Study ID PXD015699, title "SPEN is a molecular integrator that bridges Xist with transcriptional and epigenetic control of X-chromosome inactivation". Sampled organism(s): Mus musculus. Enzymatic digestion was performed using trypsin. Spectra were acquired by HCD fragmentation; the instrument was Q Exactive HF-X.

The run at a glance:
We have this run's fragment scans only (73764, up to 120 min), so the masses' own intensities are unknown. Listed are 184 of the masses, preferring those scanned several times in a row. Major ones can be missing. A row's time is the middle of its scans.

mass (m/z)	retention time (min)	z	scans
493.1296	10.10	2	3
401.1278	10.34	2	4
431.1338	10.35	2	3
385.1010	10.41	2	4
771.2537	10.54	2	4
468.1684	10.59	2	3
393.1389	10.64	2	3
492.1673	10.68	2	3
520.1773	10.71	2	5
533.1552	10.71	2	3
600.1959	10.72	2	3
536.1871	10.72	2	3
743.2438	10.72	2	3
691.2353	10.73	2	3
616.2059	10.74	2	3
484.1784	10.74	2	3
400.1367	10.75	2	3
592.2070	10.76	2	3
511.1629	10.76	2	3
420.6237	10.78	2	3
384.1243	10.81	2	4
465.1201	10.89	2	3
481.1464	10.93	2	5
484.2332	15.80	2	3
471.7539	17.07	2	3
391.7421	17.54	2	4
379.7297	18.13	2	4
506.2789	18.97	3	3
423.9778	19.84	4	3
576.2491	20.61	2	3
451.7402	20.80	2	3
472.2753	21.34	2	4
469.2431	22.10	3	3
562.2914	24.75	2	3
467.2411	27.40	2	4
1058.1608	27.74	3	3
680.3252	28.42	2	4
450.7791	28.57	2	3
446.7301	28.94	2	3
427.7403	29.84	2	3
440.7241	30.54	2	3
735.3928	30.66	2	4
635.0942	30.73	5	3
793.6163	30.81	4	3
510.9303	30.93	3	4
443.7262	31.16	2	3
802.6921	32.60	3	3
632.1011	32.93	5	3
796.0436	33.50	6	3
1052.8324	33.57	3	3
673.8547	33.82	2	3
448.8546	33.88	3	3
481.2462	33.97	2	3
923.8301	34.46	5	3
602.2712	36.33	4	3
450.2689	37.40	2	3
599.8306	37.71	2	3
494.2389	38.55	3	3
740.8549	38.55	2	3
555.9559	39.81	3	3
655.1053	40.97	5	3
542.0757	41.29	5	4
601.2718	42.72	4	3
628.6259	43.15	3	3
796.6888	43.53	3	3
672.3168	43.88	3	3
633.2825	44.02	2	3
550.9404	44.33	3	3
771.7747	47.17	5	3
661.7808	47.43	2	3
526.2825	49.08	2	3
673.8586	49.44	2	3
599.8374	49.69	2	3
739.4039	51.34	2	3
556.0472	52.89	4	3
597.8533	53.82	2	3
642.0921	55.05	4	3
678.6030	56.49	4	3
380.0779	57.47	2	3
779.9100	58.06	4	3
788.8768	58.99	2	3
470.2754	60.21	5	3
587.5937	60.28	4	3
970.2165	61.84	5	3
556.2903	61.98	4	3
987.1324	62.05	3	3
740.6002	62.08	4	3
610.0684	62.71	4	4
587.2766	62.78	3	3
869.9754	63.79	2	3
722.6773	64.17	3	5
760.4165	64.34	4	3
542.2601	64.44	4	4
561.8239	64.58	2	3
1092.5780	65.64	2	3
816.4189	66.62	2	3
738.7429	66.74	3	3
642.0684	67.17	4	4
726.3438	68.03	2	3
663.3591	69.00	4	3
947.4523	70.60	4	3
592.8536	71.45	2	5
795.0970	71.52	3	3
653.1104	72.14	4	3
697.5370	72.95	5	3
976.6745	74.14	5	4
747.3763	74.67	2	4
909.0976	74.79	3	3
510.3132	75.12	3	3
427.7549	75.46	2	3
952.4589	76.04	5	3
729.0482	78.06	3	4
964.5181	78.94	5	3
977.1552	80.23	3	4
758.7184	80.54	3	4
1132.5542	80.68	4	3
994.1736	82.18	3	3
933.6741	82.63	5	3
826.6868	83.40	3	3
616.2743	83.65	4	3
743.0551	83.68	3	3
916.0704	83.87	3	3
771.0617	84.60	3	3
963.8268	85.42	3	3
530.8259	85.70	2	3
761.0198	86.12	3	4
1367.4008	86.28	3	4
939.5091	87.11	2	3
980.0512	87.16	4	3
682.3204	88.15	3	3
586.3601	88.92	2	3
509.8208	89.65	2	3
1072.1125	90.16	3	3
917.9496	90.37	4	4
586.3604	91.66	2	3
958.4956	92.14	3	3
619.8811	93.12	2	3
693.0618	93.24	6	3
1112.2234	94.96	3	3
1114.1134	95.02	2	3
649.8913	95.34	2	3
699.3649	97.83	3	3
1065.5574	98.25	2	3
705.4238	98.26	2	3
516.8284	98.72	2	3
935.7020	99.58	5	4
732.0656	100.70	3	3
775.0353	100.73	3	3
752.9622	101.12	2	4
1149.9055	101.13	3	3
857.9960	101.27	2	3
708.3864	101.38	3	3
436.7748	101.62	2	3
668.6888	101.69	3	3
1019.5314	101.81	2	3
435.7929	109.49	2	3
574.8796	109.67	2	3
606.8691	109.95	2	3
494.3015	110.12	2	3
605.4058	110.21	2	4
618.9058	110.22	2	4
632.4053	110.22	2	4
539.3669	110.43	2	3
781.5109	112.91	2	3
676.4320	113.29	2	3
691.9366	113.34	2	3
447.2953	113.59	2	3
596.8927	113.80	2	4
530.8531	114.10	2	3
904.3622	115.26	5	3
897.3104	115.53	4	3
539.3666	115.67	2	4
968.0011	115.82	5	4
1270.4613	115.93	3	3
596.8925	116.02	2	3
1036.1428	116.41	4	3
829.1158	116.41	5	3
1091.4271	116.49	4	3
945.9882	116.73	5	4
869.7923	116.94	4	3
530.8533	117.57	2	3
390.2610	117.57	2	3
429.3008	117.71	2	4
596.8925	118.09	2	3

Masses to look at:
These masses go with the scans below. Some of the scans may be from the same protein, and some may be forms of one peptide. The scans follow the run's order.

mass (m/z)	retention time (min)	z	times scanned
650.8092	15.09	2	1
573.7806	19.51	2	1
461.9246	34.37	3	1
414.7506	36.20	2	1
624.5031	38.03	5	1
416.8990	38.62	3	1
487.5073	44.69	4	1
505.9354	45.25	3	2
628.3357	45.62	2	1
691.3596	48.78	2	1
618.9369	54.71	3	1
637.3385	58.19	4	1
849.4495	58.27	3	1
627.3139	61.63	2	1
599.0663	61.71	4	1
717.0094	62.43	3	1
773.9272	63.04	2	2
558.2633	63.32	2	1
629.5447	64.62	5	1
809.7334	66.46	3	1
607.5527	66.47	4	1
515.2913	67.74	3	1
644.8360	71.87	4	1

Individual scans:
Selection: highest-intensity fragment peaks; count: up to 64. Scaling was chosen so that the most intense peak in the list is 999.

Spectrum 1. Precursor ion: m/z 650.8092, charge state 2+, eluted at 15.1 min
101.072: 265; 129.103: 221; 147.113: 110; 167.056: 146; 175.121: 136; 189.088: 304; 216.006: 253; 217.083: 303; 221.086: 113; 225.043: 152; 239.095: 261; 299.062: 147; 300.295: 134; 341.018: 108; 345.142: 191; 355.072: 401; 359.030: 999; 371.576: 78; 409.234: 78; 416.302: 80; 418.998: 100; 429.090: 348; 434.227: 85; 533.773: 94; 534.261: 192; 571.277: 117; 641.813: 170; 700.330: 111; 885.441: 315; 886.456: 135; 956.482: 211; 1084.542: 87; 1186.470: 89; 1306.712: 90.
Top candidate: SEQAGKEHGTEK 99%
Labelled peaks:
m/z 101.072: imm Q
m/z 129.103: y1-H2O
m/z 147.113: y1
m/z 189.088: a2
m/z 217.083: b2
m/z 345.142: b3
m/z 434.227: y4
m/z 533.773: y10-H2O²⁺
m/z 534.261: y10-NH3²⁺
m/z 641.813: prec-H2O²⁺
m/z 700.330: y6
m/z 885.441: y8
m/z 956.482: y9
m/z 1084.542: y10

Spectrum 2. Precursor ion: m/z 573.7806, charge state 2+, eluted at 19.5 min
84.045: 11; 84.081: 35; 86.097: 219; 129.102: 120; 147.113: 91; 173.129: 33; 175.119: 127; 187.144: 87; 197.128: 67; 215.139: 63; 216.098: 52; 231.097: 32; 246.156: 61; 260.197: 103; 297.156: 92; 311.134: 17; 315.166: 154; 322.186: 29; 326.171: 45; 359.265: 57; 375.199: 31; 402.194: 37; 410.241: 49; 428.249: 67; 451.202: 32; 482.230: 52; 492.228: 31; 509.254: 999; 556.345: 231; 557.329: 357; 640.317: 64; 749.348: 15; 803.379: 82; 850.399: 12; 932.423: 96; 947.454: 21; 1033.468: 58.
Top candidate: ITEYQHEAR 99%
Labelled peaks:
m/z 84.045: imm E-H2O
m/z 86.097: imm L/I
m/z 175.119: y1
m/z 187.144: a2
m/z 197.128: b2-H2O
m/z 215.139: b2
m/z 246.156: y2
m/z 326.171: b3-H2O
m/z 375.199: y3
m/z 402.194: y6²⁺
m/z 451.202: b7²⁺
m/z 640.317: y5
m/z 803.379: y6
m/z 932.423: y7
m/z 1033.468: y8

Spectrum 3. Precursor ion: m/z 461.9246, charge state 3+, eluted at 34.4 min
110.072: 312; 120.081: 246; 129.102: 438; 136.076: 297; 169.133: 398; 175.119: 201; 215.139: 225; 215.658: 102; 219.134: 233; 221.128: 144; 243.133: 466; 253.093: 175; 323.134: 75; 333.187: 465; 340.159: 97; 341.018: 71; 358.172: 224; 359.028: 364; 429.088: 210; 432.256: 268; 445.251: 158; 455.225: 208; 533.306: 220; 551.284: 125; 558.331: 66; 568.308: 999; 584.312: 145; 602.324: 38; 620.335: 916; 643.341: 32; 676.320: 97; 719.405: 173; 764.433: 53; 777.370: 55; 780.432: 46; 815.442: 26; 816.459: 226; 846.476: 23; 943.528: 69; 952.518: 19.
Top candidate: KNDPLPVSTVGTR 99%
Labelled peaks:
m/z 175.119: y1
m/z 333.187: y3
m/z 340.159: b3-H2O
m/z 358.172: b3
m/z 432.256: y4
m/z 455.225: b4
m/z 533.306: y5
m/z 551.284: b5-NH3
m/z 568.308: b5
m/z 602.324: y6-H2O
m/z 620.335: y6
m/z 719.405: y7
m/z 764.433: b7
m/z 816.459: y8
m/z 952.518: b9

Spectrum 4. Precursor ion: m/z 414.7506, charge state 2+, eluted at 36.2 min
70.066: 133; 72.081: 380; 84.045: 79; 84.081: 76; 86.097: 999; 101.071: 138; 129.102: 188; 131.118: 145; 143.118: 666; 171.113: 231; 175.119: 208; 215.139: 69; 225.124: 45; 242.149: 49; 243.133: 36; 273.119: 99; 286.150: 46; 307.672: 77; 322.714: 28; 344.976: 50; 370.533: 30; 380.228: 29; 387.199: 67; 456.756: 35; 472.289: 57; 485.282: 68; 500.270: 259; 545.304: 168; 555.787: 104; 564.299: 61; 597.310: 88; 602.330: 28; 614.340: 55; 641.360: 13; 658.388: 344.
Top candidate: AVLEQLR 75%
Labelled peaks:
m/z 72.081: imm V
m/z 84.045: imm E-H2O
m/z 86.097: imm L/I
m/z 101.071: imm Q
m/z 143.118: a2
m/z 171.113: b2
m/z 175.119: y1
m/z 215.139: int LE-CO
m/z 225.124: int LE-H2O
m/z 242.149: int QL
m/z 243.133: int LE
m/z 545.304: y4
m/z 641.360: y5-NH3
m/z 658.388: y5

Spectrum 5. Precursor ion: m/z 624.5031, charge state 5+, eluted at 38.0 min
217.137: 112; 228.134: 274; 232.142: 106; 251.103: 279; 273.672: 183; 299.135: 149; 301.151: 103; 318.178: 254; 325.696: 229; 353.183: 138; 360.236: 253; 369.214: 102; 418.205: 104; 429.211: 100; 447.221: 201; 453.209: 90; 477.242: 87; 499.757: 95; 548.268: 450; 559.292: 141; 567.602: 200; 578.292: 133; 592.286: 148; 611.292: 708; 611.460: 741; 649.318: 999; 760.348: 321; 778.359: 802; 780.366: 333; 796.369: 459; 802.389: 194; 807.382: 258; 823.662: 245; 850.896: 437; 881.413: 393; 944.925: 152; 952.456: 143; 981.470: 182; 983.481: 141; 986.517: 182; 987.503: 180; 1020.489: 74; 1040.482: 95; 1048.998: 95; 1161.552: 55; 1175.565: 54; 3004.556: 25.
Top candidate: LNSVNNRAELYQHLKEENGMETTENGK 90%
Labelled peaks:
m/z 228.134: b2
m/z 301.151: y3-NH3
m/z 318.178: y3
m/z 429.211: y4-H2O
m/z 447.221: y4
m/z 499.757: b9²⁺
m/z 548.268: y5
m/z 649.318: y6
m/z 760.348: y7-H2O
m/z 778.359: y7
m/z 981.470: b9-NH3

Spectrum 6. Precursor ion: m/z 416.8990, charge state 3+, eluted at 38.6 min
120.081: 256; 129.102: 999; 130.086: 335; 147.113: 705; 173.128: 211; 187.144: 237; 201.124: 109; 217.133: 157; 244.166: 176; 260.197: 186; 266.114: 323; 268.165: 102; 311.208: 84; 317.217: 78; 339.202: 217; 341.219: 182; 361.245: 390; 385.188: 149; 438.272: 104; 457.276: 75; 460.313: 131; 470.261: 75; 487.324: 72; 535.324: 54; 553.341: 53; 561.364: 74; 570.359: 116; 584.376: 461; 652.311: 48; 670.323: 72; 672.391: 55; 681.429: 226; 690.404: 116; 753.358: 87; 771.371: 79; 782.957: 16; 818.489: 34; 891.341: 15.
Top candidate: EGPFKETVTLK 99%
Labelled peaks:
m/z 120.081: imm F
m/z 129.102: y1-H2O
m/z 130.086: y1-NH3
m/z 147.113: y1
m/z 173.128: int TV-CO
m/z 201.124: int TV
m/z 260.197: y2
m/z 266.114: b3-H2O
m/z 361.245: y3
m/z 460.313: y4
m/z 561.364: y5
m/z 670.323: b6-H2O
m/z 672.391: y6-H2O
m/z 690.404: y6
m/z 771.371: b7-H2O
Probably mixed in: LKQSLPPGLAVK, charge 3, m/z 417.60; its peaks: y3 317.217, b4 457.276, y5 487.324, b5 570.359, y6 584.376, y7 681.429

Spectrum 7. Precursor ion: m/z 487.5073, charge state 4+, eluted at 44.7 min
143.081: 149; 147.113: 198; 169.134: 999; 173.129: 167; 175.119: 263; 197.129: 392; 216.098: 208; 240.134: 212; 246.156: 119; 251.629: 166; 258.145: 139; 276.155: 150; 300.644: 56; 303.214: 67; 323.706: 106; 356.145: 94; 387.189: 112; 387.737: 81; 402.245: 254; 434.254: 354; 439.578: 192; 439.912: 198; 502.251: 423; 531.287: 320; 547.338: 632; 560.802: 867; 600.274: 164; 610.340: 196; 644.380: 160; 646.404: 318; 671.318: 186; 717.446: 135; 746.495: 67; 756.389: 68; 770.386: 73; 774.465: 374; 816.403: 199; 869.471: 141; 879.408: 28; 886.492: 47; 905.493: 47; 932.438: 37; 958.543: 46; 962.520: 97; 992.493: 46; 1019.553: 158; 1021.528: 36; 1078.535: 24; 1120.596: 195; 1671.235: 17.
Top candidate: KQQEELLKAFETPEEK 90%
Labelled peaks:
m/z 147.113: y1
m/z 240.134: b2-NH3
m/z 251.629: y4²⁺
m/z 258.145: y2-H2O
m/z 276.155: y2
m/z 387.189: y3-H2O
m/z 502.251: y4
m/z 756.389: b6
m/z 869.471: b7
m/z 879.408: y7
m/z 932.438: y8-H2O
m/z 1078.535: y9

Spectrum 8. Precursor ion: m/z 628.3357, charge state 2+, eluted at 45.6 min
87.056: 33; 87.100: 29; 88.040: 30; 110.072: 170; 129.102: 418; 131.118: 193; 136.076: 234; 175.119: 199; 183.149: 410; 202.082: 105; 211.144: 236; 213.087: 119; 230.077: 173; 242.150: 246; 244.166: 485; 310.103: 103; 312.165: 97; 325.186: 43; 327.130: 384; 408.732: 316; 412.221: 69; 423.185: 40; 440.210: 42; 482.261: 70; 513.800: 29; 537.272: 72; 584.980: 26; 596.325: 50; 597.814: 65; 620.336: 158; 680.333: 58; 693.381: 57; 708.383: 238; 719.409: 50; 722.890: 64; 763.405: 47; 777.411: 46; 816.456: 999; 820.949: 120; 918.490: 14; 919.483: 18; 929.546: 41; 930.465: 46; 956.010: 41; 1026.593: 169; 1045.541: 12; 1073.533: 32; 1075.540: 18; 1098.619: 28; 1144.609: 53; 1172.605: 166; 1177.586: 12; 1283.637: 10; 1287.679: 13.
Against scan 3, the neutral mass is about 128.10 Da lighter. Shared peaks include that scan's y1, y6, y7 and y8. Moved by the same mass: that scan's b3 to 230.077 (b2 here), b4 to 327.130 (b3 here), b5 to 440.210 (b4 here).
Top candidate: NDPLPVSTVGTR 99%
Labelled peaks:
m/z 87.056: a1
m/z 88.040: imm D
m/z 175.119: y1
m/z 183.149: int PL-CO
m/z 202.082: a2
m/z 211.144: int PL
m/z 213.087: int DP
m/z 230.077: b2
m/z 310.103: b3-NH3
m/z 327.130: b3
m/z 408.732: y8²⁺
m/z 412.221: a4
m/z 423.185: b4-NH3
m/z 440.210: b4
m/z 513.800: y10²⁺
m/z 537.272: b5
m/z 620.336: y6
m/z 719.409: y7
m/z 816.456: y8
m/z 929.546: y9
m/z 1026.593: y10

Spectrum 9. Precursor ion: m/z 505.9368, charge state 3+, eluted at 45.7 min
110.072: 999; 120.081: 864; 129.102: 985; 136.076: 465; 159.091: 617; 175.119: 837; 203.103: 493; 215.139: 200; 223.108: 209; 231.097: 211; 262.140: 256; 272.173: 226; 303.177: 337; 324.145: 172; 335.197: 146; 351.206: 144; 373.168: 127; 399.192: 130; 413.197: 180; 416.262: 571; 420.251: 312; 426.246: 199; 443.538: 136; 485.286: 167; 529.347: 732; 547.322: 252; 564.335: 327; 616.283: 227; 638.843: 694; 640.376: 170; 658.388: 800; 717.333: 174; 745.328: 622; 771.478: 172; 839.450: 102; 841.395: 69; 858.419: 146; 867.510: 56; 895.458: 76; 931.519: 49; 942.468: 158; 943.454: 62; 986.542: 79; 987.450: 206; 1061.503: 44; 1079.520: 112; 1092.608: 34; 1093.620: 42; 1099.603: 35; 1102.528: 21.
Top candidate: AMREQELELLQR 99%
Labelled peaks:
m/z 175.119: y1
m/z 303.177: y2
m/z 373.168: b6²⁺
m/z 416.262: y3
m/z 529.347: y4
m/z 616.283: b5
m/z 640.376: y5-H2O
m/z 658.388: y5
m/z 717.333: a6
m/z 745.328: b6
m/z 771.478: y6
m/z 841.395: b7-NH3
m/z 858.419: b7
m/z 987.450: b8

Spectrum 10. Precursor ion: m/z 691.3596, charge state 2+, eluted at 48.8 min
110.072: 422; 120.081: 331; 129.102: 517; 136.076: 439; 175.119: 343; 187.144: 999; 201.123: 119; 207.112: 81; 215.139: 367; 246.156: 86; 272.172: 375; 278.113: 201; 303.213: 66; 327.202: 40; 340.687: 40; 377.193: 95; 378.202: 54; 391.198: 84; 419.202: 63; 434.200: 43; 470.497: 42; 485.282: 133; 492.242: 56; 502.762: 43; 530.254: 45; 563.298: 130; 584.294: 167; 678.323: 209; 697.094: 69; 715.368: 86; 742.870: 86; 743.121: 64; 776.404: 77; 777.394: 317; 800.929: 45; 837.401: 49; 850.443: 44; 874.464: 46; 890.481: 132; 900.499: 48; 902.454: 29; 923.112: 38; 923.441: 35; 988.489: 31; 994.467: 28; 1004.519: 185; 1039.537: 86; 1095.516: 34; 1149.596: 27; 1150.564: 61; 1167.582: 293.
Top candidate: TIYNLVDMERK 99%
Labelled peaks:
m/z 129.102: y1-H2O
m/z 136.076: imm Y
m/z 187.144: a2
m/z 215.139: b2
m/z 278.113: int YN
m/z 303.213: y2
m/z 327.202: int NLV
m/z 378.202: b3
m/z 391.198: int IYN
m/z 492.242: b4
m/z 502.762: y8²⁺
m/z 563.298: y4
m/z 584.294: y9²⁺
m/z 678.323: y5
m/z 777.394: y6
m/z 890.481: y7
m/z 1004.519: y8
m/z 1150.564: y9-NH3
m/z 1167.582: y9

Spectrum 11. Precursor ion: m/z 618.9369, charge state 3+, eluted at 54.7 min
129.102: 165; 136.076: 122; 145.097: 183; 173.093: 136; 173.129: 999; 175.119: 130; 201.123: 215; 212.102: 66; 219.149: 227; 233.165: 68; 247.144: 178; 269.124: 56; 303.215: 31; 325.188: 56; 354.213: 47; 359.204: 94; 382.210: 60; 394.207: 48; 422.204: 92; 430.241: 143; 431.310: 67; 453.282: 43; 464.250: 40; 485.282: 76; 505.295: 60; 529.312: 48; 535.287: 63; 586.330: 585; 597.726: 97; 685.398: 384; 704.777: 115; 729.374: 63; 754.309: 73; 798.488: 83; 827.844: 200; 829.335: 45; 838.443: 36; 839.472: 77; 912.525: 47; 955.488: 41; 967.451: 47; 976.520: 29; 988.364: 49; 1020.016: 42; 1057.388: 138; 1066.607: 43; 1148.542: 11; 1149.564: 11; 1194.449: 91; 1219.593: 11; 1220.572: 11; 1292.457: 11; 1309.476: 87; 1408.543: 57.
Top candidate: TVFVVDHCPYM(ox)AE(-h2o)SCR 20% or TVFVVDHCPYM(ox)AES(-h2o)CR 20%
Labelled peaks (top candidate):
m/z 136.076: imm Y
m/z 173.129: a2
m/z 175.119: y1
m/z 201.123: b2
m/z 597.726: y10²⁺
m/z 704.777: y12²⁺
m/z 754.309: y13²⁺
m/z 827.844: y14²⁺
m/z 1057.388: y9
m/z 1194.449: y10
m/z 1292.457: y11-NH3
m/z 1309.476: y11
m/z 1408.543: y12

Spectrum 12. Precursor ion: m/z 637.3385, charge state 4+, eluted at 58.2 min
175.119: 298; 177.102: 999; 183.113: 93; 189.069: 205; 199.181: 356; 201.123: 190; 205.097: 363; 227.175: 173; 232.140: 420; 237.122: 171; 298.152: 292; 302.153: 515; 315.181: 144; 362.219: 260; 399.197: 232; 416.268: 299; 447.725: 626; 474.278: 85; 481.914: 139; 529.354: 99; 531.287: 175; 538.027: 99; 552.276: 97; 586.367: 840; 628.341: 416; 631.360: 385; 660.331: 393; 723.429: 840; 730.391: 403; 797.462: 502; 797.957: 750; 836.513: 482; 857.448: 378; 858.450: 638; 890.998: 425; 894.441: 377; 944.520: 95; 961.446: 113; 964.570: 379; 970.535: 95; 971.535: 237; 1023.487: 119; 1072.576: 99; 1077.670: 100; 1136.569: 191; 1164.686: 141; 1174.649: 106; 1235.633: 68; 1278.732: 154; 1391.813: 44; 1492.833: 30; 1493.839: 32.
Top candidate: LLTAHELPLDAHVLEPHEDLQR 99%
Labelled peaks:
m/z 175.119: y1
m/z 199.181: a2
m/z 227.175: b2
m/z 399.197: y6²⁺
m/z 416.268: y3
m/z 447.725: y7²⁺
m/z 481.914: y12³⁺
m/z 531.287: y4
m/z 660.331: y5
m/z 894.441: y7
m/z 1023.487: y8
m/z 1136.569: y9
m/z 1174.649: b11
m/z 1235.633: y10
Probably mixed in: KWTTLNSLQLHGLQLR, charge 3, m/z 636.70; its peaks: b2 315.181, y5 586.367, y6 723.429, y7 836.513, b8 944.520, y8 964.570, b9 1072.576, y10 1164.686, y11 1278.732, y12 1391.813, b13 1492.833

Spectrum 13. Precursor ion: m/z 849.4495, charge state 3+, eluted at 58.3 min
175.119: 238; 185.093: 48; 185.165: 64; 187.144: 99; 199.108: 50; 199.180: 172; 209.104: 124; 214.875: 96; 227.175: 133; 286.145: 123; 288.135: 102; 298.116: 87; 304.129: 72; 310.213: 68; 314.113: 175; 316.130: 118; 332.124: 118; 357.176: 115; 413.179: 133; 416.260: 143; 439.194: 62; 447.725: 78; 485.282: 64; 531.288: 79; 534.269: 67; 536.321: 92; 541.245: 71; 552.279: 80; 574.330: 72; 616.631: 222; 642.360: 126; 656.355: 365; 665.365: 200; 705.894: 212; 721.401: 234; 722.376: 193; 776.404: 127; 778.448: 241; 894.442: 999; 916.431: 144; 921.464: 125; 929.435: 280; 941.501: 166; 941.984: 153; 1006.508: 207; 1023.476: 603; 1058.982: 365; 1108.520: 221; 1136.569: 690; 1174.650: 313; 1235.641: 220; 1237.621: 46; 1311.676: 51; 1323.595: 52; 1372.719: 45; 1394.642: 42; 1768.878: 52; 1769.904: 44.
The same neutral mass as scan 12, at another charge and at about the same time. Recurring here: that scan's y1, y3, y4, y7, y7²⁺, y8, y9 and y10.
Top candidate: LLTAHELPLDAHVLEPHEDLQR 99%
Labelled peaks:
m/z 175.119: y1
m/z 199.180: a2
m/z 209.104: int AH
m/z 227.175: b2
m/z 310.213: b3-H2O
m/z 357.176: int DLQ
m/z 416.260: y3
m/z 439.194: int TAHE
m/z 447.725: y7²⁺
m/z 531.288: y4
m/z 534.269: int PLDAH
m/z 536.321: b5
m/z 656.355: b12²⁺
m/z 665.365: b6
m/z 705.894: b13²⁺
m/z 722.376: y12²⁺
m/z 778.448: b7
m/z 894.442: y7
m/z 941.501: y16²⁺
m/z 1023.476: y8
m/z 1136.569: y9
m/z 1174.650: b11
m/z 1235.641: y10
m/z 1372.719: y11
m/z 1768.878: y15

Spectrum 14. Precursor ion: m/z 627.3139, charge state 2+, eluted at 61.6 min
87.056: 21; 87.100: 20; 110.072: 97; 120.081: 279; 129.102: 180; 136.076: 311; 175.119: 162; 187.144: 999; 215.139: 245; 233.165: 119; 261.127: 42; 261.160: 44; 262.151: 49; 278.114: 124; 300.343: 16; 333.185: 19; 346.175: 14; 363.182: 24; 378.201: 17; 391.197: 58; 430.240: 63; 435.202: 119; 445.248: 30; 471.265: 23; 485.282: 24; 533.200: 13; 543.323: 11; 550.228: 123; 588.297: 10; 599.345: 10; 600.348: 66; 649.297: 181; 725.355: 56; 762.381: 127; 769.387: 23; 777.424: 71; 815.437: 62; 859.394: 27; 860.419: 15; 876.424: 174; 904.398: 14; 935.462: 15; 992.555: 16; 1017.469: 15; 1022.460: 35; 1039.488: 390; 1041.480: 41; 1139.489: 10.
Compared with scan 10, the neutral mass is about 128.09 Da lighter. The peaks in common include that scan's b2 and b3. Shifted by that mass: that scan's y2 to 175.119 (y1 here), y4 to 435.202 (y3 here), y5 to 550.228 (y4 here), y6 to 649.297 (y5 here), y7 to 762.381 (y6 here).
Top candidate: TIYNLVDMER 99%
Labelled peaks:
m/z 87.056: imm N
m/z 136.076: imm Y
m/z 175.119: y1
m/z 187.144: a2
m/z 215.139: b2
m/z 278.114: int YN
m/z 378.201: b3
m/z 391.197: int IYN
m/z 435.202: y3
m/z 533.200: y4-NH3
m/z 550.228: y4
m/z 588.297: b5-NH3
m/z 649.297: y5
m/z 762.381: y6
m/z 859.394: y7-NH3
m/z 876.424: y7
m/z 1022.460: y8-NH3
m/z 1039.488: y8
Probably mixed in: IM(ox)PLPSGGPSISQGLPASR, charge 3, m/z 627.67; its peaks: b2 261.127, y2 262.151, y4 430.240, b4 471.265, y5 543.323, y6 600.348, b8 769.387, y8 815.437

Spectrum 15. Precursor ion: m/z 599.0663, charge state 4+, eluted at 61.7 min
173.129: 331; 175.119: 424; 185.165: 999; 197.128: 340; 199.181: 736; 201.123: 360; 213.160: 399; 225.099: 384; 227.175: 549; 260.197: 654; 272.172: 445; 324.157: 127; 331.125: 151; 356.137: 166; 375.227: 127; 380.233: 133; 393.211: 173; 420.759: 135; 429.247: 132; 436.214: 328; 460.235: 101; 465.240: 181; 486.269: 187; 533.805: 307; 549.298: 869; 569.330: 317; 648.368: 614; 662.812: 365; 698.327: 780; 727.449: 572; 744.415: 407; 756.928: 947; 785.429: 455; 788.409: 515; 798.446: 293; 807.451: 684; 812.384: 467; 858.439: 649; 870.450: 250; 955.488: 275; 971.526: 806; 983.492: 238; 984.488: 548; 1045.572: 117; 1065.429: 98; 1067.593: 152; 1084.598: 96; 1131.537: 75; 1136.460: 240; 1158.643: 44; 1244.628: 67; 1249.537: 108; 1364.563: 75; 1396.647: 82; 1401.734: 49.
Top candidate: VISHMLSSHGGEIFLHVLSSSR 90%
Labelled peaks:
m/z 175.119: y1
m/z 185.165: a2
m/z 213.160: b2
m/z 356.137: int SHM
m/z 393.211: y7²⁺
m/z 436.214: y4
m/z 549.298: y5
m/z 648.368: y6
m/z 785.429: y7
m/z 1045.572: y9
m/z 1158.643: y10
m/z 1401.734: y13

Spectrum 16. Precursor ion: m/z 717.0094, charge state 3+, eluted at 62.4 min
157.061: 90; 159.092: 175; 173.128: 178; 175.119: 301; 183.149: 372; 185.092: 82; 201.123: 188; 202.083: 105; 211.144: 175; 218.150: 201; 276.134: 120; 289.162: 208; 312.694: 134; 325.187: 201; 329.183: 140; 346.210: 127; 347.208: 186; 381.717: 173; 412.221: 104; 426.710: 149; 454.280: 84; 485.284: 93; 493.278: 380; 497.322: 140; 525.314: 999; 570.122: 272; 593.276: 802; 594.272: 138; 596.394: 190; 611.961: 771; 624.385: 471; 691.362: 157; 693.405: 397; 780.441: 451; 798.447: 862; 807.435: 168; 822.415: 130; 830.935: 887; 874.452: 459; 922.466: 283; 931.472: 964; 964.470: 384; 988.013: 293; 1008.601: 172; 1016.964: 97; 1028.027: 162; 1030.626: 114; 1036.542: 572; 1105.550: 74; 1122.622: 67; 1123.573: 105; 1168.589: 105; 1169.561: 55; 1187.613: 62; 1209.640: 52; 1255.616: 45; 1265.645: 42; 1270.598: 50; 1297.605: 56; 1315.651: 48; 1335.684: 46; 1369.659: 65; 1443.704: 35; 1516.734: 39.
Top candidate: VTDYRITDFGEFMRENR 90%
Labelled peaks:
m/z 173.128: a2
m/z 175.119: y1
m/z 201.123: b2
m/z 289.162: y2
m/z 426.710: y6²⁺
m/z 593.276: y9²⁺
m/z 611.961: y14³⁺
m/z 964.470: b8
m/z 1016.964: y16-NH3²⁺
m/z 1297.605: b11

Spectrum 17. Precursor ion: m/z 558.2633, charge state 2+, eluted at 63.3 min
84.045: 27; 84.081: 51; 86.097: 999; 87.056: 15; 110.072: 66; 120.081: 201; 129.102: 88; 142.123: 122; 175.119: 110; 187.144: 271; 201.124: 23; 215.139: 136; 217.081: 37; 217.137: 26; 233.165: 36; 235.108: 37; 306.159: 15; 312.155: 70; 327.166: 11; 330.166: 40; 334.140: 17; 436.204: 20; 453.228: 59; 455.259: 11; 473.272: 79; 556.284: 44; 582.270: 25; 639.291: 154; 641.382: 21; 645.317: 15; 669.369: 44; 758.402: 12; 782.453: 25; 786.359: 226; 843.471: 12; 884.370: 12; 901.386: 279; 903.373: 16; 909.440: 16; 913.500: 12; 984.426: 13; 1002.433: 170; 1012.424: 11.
Top candidate: ITDFGEFMR 99%
Labelled peaks:
m/z 84.045: imm E-H2O
m/z 86.097: imm L/I
m/z 120.081: imm F
m/z 175.119: y1
m/z 187.144: a2
m/z 215.139: b2
m/z 217.081: int TD
m/z 306.159: y2
m/z 312.155: b3-H2O
m/z 330.166: b3
m/z 334.140: int FGE
m/z 436.204: y3-NH3
m/z 453.228: y3
m/z 582.270: y4
m/z 639.291: y5
m/z 786.359: y6
m/z 901.386: y7
m/z 984.426: y8-H2O
m/z 1002.433: y8

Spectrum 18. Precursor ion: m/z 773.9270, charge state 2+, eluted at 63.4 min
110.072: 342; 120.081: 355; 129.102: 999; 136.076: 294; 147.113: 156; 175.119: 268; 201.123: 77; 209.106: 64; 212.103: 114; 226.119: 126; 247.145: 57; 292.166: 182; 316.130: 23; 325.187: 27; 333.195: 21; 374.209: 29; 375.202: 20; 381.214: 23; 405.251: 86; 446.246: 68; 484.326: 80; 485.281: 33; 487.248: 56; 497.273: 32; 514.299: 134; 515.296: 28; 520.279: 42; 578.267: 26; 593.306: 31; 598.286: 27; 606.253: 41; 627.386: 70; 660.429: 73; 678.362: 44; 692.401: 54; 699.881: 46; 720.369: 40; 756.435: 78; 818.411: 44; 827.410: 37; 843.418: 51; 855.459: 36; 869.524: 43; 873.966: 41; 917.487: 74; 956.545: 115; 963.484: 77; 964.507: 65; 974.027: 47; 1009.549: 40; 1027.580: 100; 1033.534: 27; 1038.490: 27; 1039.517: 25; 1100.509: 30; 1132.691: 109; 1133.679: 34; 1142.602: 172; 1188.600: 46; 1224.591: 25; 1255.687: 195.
Top candidate: YKIDASLEIPLER 99%
Labelled peaks:
m/z 136.076: imm Y
m/z 175.119: y1
m/z 292.166: b2
m/z 405.251: b3
m/z 497.273: y4-NH3
m/z 514.299: y4
m/z 520.279: b4
m/z 627.386: y5
m/z 678.362: b12-NH3²⁺
m/z 692.401: y12²⁺
m/z 756.435: y6
m/z 869.524: y7
m/z 956.545: y8
m/z 1027.580: y9
m/z 1142.602: y10
m/z 1255.687: y11

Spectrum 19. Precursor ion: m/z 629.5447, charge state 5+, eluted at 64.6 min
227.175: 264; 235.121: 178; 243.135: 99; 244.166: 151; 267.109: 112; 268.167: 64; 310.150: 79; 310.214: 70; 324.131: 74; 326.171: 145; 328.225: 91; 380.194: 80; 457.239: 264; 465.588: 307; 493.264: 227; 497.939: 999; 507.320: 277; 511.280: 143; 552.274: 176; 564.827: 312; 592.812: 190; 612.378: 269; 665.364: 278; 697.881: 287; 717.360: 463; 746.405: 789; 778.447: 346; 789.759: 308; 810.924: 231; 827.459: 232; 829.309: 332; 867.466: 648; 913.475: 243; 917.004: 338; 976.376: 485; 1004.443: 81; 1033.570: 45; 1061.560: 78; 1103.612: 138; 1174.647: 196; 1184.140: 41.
Against scan 13, this peptide measures about 597.36 Da heavier. Shared peaks include scan 13's b2, b6, b7 and b11. Moved by the same mass, divided by the ion's charge: that scan's y7²⁺ to 746.405 (y12²⁺ here).
Top candidate: LLTAHELPLDAHVLEPHEDLQRLQLSR 99%
Labelled peaks:
m/z 227.175: b2
m/z 235.121: int PH
m/z 243.135: int EL
m/z 267.109: int HE
m/z 310.150: int TAH
m/z 310.214: b3-H2O
m/z 324.131: int DAH
m/z 326.171: int PLD
m/z 328.225: b3
m/z 380.194: int HEL
m/z 465.588: y11³⁺
m/z 497.939: y12³⁺
m/z 507.320: y8²⁺
m/z 564.827: y9²⁺
m/z 665.364: b6
m/z 697.881: y11²⁺
m/z 746.405: y12²⁺
m/z 778.447: b7
m/z 810.924: y13²⁺
m/z 867.466: y14²⁺
m/z 917.004: y15²⁺
m/z 1103.612: b10
m/z 1174.647: b11

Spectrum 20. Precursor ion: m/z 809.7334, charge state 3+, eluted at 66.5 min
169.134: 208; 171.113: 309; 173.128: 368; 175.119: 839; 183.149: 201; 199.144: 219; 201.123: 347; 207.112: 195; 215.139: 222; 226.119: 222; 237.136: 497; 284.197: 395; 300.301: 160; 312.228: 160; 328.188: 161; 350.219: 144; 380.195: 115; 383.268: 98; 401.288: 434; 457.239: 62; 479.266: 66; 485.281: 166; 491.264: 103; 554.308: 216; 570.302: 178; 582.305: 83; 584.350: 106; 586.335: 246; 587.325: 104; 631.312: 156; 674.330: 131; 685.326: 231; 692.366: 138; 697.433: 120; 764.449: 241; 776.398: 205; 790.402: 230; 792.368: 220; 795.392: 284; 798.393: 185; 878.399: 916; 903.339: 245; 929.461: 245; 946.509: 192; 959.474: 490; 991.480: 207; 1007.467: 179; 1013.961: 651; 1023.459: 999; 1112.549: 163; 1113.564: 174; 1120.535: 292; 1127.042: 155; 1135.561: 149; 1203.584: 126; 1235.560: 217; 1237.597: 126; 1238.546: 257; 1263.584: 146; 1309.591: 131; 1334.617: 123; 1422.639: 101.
Top candidate: VAGRADDETETTFSRFQDLLR 90%
Labelled peaks:
m/z 171.113: b2
m/z 175.119: y1
m/z 401.288: y3
m/z 570.302: b6
m/z 685.326: b7
m/z 692.366: y11²⁺
m/z 929.461: y15²⁺
m/z 1013.961: b18²⁺
m/z 1120.535: y19-NH3²⁺
m/z 1127.042: b20²⁺

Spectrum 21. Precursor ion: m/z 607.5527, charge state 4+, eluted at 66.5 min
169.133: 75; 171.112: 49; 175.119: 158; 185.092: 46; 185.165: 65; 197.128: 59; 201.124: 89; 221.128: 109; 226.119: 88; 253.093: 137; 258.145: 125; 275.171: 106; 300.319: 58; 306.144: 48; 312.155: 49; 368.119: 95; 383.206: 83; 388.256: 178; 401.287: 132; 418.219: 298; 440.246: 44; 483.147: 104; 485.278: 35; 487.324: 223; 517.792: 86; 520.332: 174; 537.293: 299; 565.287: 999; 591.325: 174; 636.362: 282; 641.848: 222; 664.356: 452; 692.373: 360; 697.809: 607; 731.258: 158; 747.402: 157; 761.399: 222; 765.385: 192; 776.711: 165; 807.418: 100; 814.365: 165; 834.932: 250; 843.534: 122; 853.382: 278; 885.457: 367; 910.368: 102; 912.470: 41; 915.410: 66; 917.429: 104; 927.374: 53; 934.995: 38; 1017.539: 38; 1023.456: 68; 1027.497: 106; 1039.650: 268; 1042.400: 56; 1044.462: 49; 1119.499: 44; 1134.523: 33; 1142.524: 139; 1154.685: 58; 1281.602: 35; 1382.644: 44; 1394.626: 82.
Same neutral mass as scan 20, in a different charge state and at about the same time. Shared peaks include scan 20's b2, y1, y3 and y11²⁺.
Top candidate: VAGRADDETETTFSRFQDLLR 99%
Labelled peaks:
m/z 171.112: b2
m/z 175.119: y1
m/z 401.287: y3
m/z 517.792: y8²⁺
m/z 591.325: y9²⁺
m/z 641.848: y10²⁺
m/z 692.373: y11²⁺
m/z 776.711: y20³⁺
m/z 807.418: y13²⁺
m/z 814.365: b8
m/z 915.410: b9
m/z 1017.539: y8-NH3
m/z 1044.462: b10

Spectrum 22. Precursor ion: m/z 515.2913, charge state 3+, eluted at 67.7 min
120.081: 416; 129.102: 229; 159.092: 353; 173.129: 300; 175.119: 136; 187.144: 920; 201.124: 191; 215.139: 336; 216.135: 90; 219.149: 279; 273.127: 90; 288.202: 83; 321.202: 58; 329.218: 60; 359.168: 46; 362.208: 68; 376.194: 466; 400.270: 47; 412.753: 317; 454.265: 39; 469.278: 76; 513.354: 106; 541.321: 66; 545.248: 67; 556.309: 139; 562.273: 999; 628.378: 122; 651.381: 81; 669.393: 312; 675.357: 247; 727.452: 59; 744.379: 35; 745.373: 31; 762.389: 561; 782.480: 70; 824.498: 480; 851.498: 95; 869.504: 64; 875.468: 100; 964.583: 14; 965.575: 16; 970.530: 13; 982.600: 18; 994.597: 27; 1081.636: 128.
Top candidate: SKGPVSLLSLWSNR 99%
Labelled peaks:
m/z 159.092: imm W
m/z 173.129: int SL-CO
m/z 175.119: y1
m/z 201.124: int SL
m/z 216.135: b2
m/z 273.127: y4-NH3²⁺
m/z 359.168: y3-NH3
m/z 376.194: y3
m/z 469.278: b5
m/z 545.248: y4-NH3
m/z 556.309: b6
m/z 562.273: y4
m/z 651.381: b7-H2O
m/z 669.393: b7
m/z 675.357: y5
m/z 744.379: y6-H2O
m/z 762.389: y6
m/z 782.480: b8
m/z 851.498: b9-H2O
m/z 869.504: b9
m/z 875.468: y7
m/z 964.583: b10-H2O
m/z 965.575: b10-NH3
m/z 982.600: b10
Probably mixed in: TLFVSGLPVDIKPR, charge 3, m/z 514.64; its peaks: b2 215.139, b3 362.208, y3 400.270, y4 513.354, y5 628.378, y7 824.498, y10 1081.636

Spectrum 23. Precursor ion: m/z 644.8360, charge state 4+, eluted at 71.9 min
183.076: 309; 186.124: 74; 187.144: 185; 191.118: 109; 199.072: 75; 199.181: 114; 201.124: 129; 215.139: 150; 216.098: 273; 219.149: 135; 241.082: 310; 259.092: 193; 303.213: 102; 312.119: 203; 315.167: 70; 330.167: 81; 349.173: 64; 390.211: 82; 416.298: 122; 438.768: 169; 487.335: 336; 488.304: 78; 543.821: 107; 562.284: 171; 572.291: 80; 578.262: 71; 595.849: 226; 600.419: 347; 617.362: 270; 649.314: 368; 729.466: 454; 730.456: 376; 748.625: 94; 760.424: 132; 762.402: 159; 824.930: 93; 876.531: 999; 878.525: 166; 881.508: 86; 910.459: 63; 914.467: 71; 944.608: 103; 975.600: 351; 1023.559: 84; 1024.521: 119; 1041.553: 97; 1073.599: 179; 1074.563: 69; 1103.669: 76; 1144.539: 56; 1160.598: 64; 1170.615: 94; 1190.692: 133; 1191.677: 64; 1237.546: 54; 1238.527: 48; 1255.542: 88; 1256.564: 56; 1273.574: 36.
Top candidate: EAEEENLNKSEISQVFEIALKR 99%
Labelled peaks:
m/z 183.076: b2-H2O
m/z 201.124: int IS
m/z 216.098: int SQ
m/z 241.082: int EE-H2O
m/z 259.092: int EE
m/z 303.213: y2
m/z 312.119: b3-H2O
m/z 315.167: int SQV
m/z 330.167: int SEI
m/z 416.298: y3
m/z 438.768: y7²⁺
m/z 487.335: y4
m/z 488.304: y8²⁺
m/z 543.821: y9-NH3²⁺
m/z 595.849: y10²⁺
m/z 600.419: y5
m/z 729.466: y6
m/z 760.424: y13²⁺
m/z 876.531: y7
m/z 881.508: y15²⁺
m/z 975.600: y8
m/z 1103.669: y9
m/z 1190.692: y10
m/z 1255.542: b11-H2O
m/z 1273.574: b11

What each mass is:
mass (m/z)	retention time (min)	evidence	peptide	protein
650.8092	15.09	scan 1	SEQAGKEHGTEK	IntS13
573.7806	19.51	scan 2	ITEYQHEAR	IntS13
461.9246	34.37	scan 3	KNDPLPVSTVGTR	IntS13
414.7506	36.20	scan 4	AVLEQLR (uncertain)	Stau1, if the peptide is right
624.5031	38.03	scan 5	LNSVNNRAELYQHLKEENGMETTENGK	a variant or close relative of IntS13
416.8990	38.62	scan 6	EGPFKETVTLK	IntS13
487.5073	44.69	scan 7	KQQEELLKAFETPEEK	Cactin
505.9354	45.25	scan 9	AMREQELELLQR	Cactin
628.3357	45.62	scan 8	NDPLPVSTVGTR	IntS13
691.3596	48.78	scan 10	TIYNLVDMERK	IntS13
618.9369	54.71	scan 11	TVFVVDHCPYM(ox)AE(-h2o)SCR (only a guess)	IntS13, if the peptide is right
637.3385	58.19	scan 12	LLTAHELPLDAHVLEPHEDLQR	Cactin
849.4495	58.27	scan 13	LLTAHELPLDAHVLEPHEDLQR	Cactin
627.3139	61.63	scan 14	TIYNLVDMER	IntS13
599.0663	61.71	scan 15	VISHMLSSHGGEIFLHVLSSSR	IntS13
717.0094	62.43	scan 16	VTDYRITDFGEFMRENR	IntS13
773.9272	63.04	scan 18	YKIDASLEIPLER	IntS13
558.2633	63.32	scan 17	ITDFGEFMR	IntS13
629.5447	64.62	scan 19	LLTAHELPLDAHVLEPHEDLQRLQLSR	Cactin
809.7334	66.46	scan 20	VAGRADDETETTFSRFQDLLR	Helz
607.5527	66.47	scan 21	VAGRADDETETTFSRFQDLLR	Helz
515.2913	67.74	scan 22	SKGPVSLLSLWSNR	IntS13
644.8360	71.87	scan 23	EAEEENLNKSEISQVFEIALKR	Stau1

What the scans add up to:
- Scans 1, 2, 3, 5, 6, 8, 10, 14, 15, 16, 17, 18 and 22: 13 peptides of Integrator complex subunit 13 (IntS13, Q8QZV7) or of its close relatives. Scan 11 may belong here too.
- Scans 7, 9, 12, 13 and 19: 4 peptides of Splicing factor Cactin (Cactin, Q9CS00). These scans cover residues 173-188, 281-292 and 577-603 of its 772 residues.